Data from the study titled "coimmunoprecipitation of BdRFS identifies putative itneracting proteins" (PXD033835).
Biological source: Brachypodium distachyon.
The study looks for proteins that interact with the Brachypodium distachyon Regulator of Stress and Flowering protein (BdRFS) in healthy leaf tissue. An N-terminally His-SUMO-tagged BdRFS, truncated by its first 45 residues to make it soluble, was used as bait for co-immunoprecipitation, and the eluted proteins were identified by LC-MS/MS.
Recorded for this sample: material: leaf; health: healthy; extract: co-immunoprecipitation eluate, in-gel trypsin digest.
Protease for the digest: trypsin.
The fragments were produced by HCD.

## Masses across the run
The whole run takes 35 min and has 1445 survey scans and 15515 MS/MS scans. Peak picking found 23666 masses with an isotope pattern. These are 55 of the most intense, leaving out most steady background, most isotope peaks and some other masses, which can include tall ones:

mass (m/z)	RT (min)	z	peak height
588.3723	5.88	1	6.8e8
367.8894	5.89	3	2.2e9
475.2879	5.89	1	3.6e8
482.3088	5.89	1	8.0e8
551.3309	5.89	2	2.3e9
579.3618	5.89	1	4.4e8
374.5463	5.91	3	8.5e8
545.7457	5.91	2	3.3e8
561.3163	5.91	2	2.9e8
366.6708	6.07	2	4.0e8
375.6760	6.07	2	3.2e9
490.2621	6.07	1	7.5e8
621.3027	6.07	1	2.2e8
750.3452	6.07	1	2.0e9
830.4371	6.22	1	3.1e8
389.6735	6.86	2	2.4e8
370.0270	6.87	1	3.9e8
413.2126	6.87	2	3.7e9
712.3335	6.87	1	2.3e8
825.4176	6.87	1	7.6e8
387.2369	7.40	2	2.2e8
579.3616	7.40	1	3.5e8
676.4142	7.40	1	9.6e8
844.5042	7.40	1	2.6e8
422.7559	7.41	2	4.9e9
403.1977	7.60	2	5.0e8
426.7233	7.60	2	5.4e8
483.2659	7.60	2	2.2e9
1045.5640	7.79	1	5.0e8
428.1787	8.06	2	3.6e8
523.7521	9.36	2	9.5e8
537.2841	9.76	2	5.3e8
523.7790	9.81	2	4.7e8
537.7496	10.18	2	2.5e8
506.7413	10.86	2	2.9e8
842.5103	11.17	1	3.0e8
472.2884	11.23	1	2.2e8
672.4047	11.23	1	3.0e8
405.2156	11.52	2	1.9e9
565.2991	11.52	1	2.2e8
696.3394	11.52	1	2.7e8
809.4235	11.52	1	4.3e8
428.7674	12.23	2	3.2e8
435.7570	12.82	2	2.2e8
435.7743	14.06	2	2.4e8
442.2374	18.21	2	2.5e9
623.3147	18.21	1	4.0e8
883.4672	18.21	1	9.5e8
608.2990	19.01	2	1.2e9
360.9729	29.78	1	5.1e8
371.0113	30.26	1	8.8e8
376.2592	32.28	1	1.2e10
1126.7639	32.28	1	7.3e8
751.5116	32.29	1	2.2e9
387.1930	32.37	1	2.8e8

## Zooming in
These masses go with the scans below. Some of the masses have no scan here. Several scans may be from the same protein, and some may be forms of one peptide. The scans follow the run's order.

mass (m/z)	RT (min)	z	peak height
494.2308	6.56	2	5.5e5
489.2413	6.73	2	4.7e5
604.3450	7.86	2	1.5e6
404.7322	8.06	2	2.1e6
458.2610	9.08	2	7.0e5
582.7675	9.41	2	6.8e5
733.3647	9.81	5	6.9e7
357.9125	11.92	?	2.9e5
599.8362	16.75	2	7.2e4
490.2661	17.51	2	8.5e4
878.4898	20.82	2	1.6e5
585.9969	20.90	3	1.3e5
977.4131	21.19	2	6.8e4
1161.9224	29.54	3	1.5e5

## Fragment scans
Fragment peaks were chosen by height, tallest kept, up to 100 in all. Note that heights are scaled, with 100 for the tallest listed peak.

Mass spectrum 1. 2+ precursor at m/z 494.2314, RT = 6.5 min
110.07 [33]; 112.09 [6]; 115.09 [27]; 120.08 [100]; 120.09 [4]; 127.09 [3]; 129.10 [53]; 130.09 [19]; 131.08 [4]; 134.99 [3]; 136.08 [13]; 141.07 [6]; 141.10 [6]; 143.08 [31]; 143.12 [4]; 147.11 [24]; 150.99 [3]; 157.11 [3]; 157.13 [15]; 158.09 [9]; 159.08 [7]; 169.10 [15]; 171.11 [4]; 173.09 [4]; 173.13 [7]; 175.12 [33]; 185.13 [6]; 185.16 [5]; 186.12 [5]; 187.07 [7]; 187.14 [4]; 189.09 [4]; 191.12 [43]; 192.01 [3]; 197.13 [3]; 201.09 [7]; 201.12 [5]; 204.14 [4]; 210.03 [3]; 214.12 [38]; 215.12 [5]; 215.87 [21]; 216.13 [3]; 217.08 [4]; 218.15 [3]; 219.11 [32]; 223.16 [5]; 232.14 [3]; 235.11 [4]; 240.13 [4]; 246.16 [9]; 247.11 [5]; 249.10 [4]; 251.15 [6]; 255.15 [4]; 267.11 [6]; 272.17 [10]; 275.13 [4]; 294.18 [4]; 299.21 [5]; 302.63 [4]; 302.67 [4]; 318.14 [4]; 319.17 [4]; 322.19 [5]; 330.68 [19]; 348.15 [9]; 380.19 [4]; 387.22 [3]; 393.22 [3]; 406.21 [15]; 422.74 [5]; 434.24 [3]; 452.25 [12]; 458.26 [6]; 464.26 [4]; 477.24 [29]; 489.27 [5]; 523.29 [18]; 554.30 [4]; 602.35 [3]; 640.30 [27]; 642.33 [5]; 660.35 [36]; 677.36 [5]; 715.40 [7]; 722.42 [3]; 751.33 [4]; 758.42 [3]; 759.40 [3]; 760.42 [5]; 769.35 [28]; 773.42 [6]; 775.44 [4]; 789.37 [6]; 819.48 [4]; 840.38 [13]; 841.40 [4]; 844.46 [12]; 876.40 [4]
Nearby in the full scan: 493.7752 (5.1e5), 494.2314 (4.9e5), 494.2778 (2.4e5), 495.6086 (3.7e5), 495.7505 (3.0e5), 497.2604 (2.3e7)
Annotation:
- y1 +R, 175.12
- y2 +G, 232.14
- y3 +S, 319.17
- y4 +S, 406.21
- y5 +A, 477.24
- y6 +Y, 640.30
- y7 +E, 769.35
- y8 +A, 840.38
- b2 +FA, 219.11
- b3 +E, 348.15
- y1-H2O, 157.11
- y1-NH3, 158.09
- y7-H2O, 751.33
- a2, 191.12
- immonium R-NH3, 112.09
- immonium F, 120.08
- immonium Y, 136.08
Candidates, best first:
- FAEYASSGR: high, 99%

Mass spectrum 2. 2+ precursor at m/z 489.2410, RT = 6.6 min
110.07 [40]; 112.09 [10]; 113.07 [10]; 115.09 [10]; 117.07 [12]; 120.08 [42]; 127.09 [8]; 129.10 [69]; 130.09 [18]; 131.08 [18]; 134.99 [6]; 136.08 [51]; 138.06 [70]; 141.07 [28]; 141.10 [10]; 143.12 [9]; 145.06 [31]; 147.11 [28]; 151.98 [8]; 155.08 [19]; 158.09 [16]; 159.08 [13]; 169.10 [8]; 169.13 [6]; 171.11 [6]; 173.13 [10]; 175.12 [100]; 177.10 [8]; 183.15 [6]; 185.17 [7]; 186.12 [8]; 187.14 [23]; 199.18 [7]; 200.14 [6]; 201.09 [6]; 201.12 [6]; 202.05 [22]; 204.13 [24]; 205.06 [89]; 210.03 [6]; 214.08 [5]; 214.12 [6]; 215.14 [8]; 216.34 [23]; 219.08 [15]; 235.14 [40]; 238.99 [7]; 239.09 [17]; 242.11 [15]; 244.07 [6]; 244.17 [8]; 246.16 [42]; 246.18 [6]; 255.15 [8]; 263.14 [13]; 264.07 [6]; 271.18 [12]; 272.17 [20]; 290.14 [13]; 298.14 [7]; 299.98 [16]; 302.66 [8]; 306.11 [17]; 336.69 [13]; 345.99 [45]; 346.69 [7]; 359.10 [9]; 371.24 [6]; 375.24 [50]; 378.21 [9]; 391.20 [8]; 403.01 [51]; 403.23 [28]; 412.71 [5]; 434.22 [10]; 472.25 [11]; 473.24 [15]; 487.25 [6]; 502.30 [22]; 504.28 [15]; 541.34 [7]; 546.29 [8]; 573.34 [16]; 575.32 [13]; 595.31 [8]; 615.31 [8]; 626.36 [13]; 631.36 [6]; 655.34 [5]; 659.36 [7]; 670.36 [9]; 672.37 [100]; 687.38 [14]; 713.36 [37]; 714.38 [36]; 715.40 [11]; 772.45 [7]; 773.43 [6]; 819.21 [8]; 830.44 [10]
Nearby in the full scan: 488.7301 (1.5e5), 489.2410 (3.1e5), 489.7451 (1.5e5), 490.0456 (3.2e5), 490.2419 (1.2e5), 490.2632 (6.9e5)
Annotation:
- y1 +R, 175.12
- y2 +S(+27.99), 290.14
- y3 +T, 391.20
- y4 +L, 504.28
- y5 +A, 575.32
- y6 +P, 672.37
- y6++, 336.69
- y8 +GT, 830.44
- b2 +M(+15.99)G, 205.06
- b3 +T, 306.11
- y1-NH3, 158.09
- y4-NH3, 487.25
- y6-NH3, 655.34
- y7-H2O++, 378.21
- b2-CH4SO, 141.07
- b3-CH4SO, 242.11
- immonium R-NH3, 112.09
Candidates, best first:
- M(+15.99)GTPALTS(+27.99)R: medium, 75%
- M(+15.99)SAPAELSR: very low, 10%
- something else: very low, 15%
Different peptides fit this precursor.

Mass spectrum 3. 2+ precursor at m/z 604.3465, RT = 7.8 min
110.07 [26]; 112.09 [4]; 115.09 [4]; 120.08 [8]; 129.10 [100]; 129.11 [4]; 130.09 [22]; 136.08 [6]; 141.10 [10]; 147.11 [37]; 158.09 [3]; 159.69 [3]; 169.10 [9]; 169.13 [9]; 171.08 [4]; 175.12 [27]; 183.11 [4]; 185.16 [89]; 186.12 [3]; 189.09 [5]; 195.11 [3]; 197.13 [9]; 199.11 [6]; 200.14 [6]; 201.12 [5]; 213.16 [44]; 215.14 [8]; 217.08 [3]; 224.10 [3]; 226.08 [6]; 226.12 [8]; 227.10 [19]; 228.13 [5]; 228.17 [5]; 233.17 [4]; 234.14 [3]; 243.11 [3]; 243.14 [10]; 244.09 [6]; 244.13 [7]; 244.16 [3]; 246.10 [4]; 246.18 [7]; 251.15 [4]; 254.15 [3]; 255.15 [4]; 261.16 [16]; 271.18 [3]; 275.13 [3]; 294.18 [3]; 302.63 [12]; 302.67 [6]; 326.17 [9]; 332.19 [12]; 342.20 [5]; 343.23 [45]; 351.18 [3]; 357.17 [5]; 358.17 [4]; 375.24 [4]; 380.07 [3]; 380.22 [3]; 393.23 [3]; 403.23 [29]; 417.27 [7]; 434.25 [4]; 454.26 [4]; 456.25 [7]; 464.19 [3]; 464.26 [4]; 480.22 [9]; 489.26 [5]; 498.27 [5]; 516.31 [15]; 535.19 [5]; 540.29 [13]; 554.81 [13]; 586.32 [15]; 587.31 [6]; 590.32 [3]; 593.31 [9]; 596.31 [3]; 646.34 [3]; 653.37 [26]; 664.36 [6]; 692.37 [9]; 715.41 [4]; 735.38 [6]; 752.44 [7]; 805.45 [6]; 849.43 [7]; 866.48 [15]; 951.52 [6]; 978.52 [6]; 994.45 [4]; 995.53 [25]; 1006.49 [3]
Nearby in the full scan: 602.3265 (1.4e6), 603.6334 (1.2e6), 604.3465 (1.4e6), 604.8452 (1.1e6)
Annotation:
- y1 +K, 147.11
- y2 +N, 261.16
- y3 +A, 332.19
- y4 +A, 403.23
- y5 +I, 516.31
- y6 +H, 653.37
- y7 +V, 752.44
- y8 +N, 866.48
- y9 +E, 995.53
- y9++, 498.27
- y10++ +L, 554.81
- b2 +VL, 213.16
- b3 +E, 342.20
- b4 +N, 456.25
- b6 +VH, 692.37
- b7 +I, 805.45
- y1-H2O, 129.10
- y1-NH3, 130.09
- y2-NH3, 244.13
- y9-H2O++, 489.26
- a2, 185.16
- LE-CO internal, 215.14
- EN-H2O internal, 226.08
- LE internal, 243.14
- EN internal, 244.09
- HI internal, 251.15
- NVH internal, 351.18
- LEN internal, 357.17
- NVHI internal, 464.26
- ENVH internal, 480.22
- immonium H, 110.07
Candidates, best first:
- VLENVHIAANK: high, 99%

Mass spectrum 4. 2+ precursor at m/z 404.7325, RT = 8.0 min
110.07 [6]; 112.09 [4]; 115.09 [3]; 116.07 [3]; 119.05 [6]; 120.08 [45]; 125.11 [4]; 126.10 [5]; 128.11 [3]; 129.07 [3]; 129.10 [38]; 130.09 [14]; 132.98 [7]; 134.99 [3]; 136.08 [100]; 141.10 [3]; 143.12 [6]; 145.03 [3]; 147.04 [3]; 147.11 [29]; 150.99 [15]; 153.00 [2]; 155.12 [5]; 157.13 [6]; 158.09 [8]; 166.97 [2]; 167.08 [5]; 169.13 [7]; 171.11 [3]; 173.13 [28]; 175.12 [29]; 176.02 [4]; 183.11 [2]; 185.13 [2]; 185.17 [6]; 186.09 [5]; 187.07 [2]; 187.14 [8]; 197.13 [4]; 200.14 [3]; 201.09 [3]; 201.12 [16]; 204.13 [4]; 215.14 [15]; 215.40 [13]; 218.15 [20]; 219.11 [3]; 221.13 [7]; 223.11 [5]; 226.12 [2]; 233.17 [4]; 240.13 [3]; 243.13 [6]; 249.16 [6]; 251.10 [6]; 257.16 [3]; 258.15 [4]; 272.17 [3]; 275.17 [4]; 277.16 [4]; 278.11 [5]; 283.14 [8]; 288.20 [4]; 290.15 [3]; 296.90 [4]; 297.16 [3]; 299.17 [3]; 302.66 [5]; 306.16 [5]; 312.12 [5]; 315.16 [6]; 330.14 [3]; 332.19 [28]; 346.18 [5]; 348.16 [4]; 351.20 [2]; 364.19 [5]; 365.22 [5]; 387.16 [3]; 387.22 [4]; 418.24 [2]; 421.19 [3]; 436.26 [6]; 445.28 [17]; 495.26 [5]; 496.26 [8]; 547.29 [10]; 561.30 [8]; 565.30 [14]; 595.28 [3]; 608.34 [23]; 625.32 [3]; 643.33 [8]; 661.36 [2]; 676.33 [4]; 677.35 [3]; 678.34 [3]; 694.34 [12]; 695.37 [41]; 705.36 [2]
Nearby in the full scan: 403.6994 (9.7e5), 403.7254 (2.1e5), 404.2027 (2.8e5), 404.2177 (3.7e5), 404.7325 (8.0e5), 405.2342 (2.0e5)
Annotation:
- y1 +K, 147.11
- y2 +Q, 275.17
- y3 +G, 332.19
- y4 +L, 445.28
- y5 +Y, 608.34
- y6 +S, 695.37
- b2 +LS, 201.12
- b3 +Y, 364.19
- y1-H2O, 129.10
- y1-NH3, 130.09
- y2-H2O, 257.16
- y2-NH3, 258.15
- y3-NH3, 315.16
- b2-H2O, 183.11
- b3-H2O, 346.18
- a2, 173.13
- LGQ internal, 299.17
- immonium Y, 136.08
Candidates, best first:
- LSYLGQK: fairly high, 85%
- SLYIGQK: very low, 15%
Different peptides fit this precursor.

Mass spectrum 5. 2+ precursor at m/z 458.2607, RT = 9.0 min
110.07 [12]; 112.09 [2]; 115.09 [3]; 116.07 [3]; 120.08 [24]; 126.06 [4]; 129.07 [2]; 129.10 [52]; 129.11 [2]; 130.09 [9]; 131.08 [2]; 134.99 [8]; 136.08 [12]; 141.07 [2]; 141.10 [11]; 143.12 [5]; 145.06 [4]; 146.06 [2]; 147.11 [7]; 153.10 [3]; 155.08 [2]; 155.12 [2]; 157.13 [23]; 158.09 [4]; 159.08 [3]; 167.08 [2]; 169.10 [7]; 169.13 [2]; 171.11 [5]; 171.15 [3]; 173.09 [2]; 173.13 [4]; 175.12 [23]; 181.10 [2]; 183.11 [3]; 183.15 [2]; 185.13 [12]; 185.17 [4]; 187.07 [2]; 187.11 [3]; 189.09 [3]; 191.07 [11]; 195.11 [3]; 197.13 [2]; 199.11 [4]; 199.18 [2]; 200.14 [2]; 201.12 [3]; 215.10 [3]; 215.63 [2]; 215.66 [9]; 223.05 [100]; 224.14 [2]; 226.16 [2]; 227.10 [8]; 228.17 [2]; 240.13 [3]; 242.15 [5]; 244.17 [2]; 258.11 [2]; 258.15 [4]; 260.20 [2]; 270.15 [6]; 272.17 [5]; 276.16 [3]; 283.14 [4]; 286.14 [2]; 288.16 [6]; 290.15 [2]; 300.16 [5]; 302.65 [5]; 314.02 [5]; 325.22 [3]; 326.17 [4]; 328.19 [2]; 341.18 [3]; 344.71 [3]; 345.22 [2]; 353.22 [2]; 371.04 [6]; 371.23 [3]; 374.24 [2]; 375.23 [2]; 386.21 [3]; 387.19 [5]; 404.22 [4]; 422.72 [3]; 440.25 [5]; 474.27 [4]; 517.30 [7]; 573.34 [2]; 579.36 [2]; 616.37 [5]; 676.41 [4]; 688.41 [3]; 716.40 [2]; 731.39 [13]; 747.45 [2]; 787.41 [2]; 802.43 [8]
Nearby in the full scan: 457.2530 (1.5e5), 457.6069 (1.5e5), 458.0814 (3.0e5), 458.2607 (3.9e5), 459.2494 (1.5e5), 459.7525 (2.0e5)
Annotation:
- y1 +K, 147.11
- y2 +E, 276.16
- y3 +Q, 404.22
- y4 +I, 517.30
- y5 +V, 616.37
- y6 +D, 731.39
- y7 +A, 802.43
- b2 +LA, 185.13
- b3 +D, 300.16
- y1-H2O, 129.10
- y1-NH3, 130.09
- y2-H2O, 258.15
- y3-H2O, 386.21
- y3-NH3, 387.19
- a2, 157.13
Candidates, best first:
- LADVIQEK: high, 99%

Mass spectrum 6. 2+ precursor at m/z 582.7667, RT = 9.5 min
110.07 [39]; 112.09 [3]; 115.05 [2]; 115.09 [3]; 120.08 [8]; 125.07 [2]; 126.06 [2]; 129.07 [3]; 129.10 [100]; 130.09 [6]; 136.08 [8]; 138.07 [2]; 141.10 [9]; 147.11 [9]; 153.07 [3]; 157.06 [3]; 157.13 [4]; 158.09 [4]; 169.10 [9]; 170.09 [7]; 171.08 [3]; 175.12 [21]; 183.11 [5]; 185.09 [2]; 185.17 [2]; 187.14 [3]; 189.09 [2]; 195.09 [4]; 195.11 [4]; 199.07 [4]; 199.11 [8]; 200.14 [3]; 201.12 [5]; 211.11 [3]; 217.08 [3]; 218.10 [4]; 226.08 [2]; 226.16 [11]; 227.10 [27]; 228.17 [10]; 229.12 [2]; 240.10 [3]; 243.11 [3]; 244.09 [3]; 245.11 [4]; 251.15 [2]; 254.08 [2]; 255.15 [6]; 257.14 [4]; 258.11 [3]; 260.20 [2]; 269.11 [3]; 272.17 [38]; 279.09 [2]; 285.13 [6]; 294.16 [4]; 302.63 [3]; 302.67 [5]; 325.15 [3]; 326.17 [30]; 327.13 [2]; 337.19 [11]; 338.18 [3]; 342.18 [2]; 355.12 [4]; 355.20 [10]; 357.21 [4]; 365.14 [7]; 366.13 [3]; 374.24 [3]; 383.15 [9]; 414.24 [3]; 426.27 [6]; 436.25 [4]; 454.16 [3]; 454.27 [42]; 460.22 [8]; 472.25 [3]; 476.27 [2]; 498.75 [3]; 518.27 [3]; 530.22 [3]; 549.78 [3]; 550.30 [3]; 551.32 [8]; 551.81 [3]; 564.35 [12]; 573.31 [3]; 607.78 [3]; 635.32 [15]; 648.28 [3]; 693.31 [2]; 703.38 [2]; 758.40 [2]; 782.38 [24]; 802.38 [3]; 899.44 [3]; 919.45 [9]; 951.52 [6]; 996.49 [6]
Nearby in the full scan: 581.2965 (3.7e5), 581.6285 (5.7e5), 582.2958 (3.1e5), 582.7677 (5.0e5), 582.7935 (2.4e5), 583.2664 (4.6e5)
Annotation:
- y1 +R, 175.12
- y2 +P, 272.17
- y4 +AE, 472.25
- y5 +Y, 635.32
- y6 +F, 782.38
- y7 +H, 919.45
- y7++, 460.22
- b3 +NMH, 383.15
- b4 +F, 530.22
- y1-NH3, 158.09
- y2-NH3, 255.15
- b3-H2O, 365.14
- b3-NH3, 366.13
- a2, 218.10
- immonium H, 110.07
- immonium R-NH3, 112.09
- immonium F, 120.08
- immonium Y, 136.08
Candidates, best first:
- NMHFYAEPR: high, 99%

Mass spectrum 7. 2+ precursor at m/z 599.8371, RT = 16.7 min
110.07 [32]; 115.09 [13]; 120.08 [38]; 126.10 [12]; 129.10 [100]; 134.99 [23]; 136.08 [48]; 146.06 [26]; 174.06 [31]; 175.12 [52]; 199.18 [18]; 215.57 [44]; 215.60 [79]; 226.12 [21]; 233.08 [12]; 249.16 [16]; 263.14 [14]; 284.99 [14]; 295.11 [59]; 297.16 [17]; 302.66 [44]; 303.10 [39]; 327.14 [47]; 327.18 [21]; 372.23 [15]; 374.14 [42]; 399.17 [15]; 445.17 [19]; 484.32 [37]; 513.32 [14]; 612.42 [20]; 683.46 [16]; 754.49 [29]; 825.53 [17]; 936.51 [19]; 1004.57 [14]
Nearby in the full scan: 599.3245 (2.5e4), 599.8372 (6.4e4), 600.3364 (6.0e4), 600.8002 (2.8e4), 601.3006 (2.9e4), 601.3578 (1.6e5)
Annotation:
- y1 +R, 175.12
- y4 +PVL, 484.32
- y5 +K, 612.42
- y6 +A, 683.46
- y7 +A, 754.49
- y8 +A, 825.53
- b1 +(+42.01)-M, 174.06
- b2 +E, 303.10
- b3 +A, 374.14
- a1, 146.06
Candidates, best first:
- (+42.01)-MEAAAAKPVLR: high, 99%

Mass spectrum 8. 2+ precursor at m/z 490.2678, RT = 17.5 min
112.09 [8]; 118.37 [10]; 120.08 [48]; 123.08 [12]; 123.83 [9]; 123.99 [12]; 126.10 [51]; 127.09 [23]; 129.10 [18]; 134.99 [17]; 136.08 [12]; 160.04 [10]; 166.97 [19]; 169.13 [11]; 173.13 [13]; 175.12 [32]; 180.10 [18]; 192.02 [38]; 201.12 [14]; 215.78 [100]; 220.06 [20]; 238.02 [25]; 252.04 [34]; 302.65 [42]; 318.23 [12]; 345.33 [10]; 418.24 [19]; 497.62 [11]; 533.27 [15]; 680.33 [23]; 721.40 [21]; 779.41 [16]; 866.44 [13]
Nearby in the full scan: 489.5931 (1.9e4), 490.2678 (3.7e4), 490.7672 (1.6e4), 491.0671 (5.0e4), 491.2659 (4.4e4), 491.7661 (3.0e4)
Annotation:
- y1 +R, 175.12
- y4 +AAT, 418.24
- y5 +D, 533.27
- y6 +F, 680.33
- y7 +V, 779.41
- y8 +S, 866.44
- b2 +LS, 201.12
- a2, 173.13
- immonium R-NH3, 112.09
- immonium F, 120.08
Candidates, best first:
- LSVFDAATR: high, 99%

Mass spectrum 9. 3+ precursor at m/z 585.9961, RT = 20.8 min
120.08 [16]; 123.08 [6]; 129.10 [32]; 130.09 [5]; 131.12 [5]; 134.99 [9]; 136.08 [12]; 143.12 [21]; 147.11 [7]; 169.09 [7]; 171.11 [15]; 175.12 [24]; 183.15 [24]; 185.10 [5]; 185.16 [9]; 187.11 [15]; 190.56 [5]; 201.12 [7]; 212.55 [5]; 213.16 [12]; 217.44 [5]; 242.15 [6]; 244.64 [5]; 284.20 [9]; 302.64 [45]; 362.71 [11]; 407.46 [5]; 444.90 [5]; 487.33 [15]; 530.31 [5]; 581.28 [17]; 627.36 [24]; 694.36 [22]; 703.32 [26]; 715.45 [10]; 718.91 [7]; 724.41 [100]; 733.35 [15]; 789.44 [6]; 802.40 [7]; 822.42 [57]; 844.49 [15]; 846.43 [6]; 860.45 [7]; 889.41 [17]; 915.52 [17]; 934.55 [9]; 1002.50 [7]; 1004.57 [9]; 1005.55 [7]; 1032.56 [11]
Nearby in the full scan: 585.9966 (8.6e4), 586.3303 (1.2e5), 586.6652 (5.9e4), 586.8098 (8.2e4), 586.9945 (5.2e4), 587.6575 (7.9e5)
Annotation:
- y1 +R, 175.12
- y6, 530.31
- y7 +P, 627.36
- y8 +P, 724.41
- y8++, 362.71
- y10 +PL, 934.55
- b4, 581.28
- b5 +L, 694.36
- b6 +Q, 822.42
- b8 +PL, 1032.56
- a8, 1004.57
- LQ internal, 242.15
- immonium F, 120.08
- immonium Y, 136.08
Candidates, best first:
- NRFYLQPLPPAAAAAR: fairly high, 90%

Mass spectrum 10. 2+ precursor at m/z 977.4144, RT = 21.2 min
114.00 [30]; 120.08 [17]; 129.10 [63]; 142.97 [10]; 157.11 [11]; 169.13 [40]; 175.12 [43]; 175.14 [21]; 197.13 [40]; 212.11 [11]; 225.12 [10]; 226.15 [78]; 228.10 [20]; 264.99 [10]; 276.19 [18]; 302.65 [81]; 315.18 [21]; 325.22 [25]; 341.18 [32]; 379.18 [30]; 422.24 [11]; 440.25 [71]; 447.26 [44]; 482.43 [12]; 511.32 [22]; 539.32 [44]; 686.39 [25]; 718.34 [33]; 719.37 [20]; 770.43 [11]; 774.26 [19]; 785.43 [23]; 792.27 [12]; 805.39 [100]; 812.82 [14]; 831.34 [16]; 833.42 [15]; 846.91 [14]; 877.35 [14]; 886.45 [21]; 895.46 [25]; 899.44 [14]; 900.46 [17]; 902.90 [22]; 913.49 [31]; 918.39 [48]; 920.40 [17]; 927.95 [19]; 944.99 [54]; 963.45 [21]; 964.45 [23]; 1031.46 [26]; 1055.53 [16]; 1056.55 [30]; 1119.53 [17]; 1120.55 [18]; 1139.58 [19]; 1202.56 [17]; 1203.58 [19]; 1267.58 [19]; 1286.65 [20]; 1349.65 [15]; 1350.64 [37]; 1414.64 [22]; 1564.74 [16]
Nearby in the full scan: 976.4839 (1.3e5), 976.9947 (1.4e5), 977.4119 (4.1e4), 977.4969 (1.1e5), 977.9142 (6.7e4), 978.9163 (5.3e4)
Annotation: none made
Candidates, best first: none found

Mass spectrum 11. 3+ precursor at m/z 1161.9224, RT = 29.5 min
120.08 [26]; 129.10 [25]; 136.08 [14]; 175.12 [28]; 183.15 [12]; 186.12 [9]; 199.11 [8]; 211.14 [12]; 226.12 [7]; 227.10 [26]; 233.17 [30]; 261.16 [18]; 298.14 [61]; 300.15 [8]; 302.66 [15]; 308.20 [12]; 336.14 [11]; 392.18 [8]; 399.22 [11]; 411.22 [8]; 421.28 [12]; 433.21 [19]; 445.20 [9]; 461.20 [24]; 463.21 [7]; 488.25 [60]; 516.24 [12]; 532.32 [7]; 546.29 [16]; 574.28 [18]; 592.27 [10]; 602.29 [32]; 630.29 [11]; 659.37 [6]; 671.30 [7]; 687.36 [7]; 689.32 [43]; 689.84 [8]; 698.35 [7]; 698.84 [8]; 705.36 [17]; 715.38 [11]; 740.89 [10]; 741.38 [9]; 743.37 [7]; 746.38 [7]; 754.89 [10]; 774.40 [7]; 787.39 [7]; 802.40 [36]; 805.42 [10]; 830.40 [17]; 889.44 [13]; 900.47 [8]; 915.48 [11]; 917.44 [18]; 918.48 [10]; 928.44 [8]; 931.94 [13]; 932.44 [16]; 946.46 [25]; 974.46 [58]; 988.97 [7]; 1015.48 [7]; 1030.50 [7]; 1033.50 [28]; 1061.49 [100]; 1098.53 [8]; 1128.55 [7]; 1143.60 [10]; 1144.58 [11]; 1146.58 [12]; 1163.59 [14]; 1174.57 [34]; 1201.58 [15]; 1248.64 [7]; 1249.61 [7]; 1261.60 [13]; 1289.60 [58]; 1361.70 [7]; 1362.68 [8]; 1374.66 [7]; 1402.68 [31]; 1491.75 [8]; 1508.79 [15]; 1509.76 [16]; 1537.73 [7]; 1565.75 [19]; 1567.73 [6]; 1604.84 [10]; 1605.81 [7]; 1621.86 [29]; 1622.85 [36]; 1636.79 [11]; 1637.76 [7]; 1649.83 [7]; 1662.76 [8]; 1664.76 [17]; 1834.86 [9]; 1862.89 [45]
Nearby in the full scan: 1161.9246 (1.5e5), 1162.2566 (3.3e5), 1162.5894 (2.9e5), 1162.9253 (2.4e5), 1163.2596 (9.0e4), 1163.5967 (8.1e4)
Annotation:
- y1 +R, 175.12
- y10, 1143.60
- b6++, 298.14
- immonium F, 120.08
- immonium Y, 136.08
Candidates, best first:
- AEHGISSGPQHHFVIAALEMNLSHYSLPGARR as its M+1 isotope: very low, 25%
- TVSFRESPLM(+15.99)STYLLAVVVGLFDYVEGMTSK(+27.99): very low, 15%
- something else: low, 60%

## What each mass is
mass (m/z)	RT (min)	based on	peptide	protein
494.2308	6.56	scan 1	FAEYASSGR	NAD-dependent epimerase/dehydratase domain-containing protein (I1H2M6)
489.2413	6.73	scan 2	M(+15.99)GTPALTS(+27.99)R (uncertain)	Serine hydroxymethyltransferase (I1GNI8), if the peptide is right
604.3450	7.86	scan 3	VLENVHIAANK	Serine hydroxymethyltransferase (I1GNI8)
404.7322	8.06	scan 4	LSYLGQK	Thylakoid lumenal 29 kDa protein, chloroplastic (I1J1F2)
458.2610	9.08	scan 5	LADVIQEK	aspartate transaminase (I1IDH8)
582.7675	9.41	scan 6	NMHFYAEPR	NAD-dependent epimerase/dehydratase domain-containing protein (I1H2M6)
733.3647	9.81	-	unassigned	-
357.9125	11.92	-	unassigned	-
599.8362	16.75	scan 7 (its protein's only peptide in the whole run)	(+42.01)-MEAAAAKPVLR	NAD(P)H dehydrogenase (quinone) (I1HVA9) (rests on one peptide)
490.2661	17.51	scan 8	LSVFDAATR	Aconitate hydratase (A0A0Q3F6L1)
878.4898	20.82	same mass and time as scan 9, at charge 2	NRFYLQPLPPAAAAAR	Oxygen-evolving enhancer protein 3, chloroplastic (A0A2K2DL07)
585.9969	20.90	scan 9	NRFYLQPLPPAAAAAR	Oxygen-evolving enhancer protein 3, chloroplastic (A0A2K2DL07)
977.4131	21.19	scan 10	unassigned	-
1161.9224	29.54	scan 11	AEHGISSGPQHHFVIAALEMNLSHYSLPGARR as its M+1 isotope (only a guess)	-

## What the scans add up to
- Scans 1 and 6: 2 peptides of NAD-dependent epimerase/dehydratase domain-containing protein (LOC100829026, I1H2M6). These scans cover residues 330-338 and 360-368 of its 394 residues.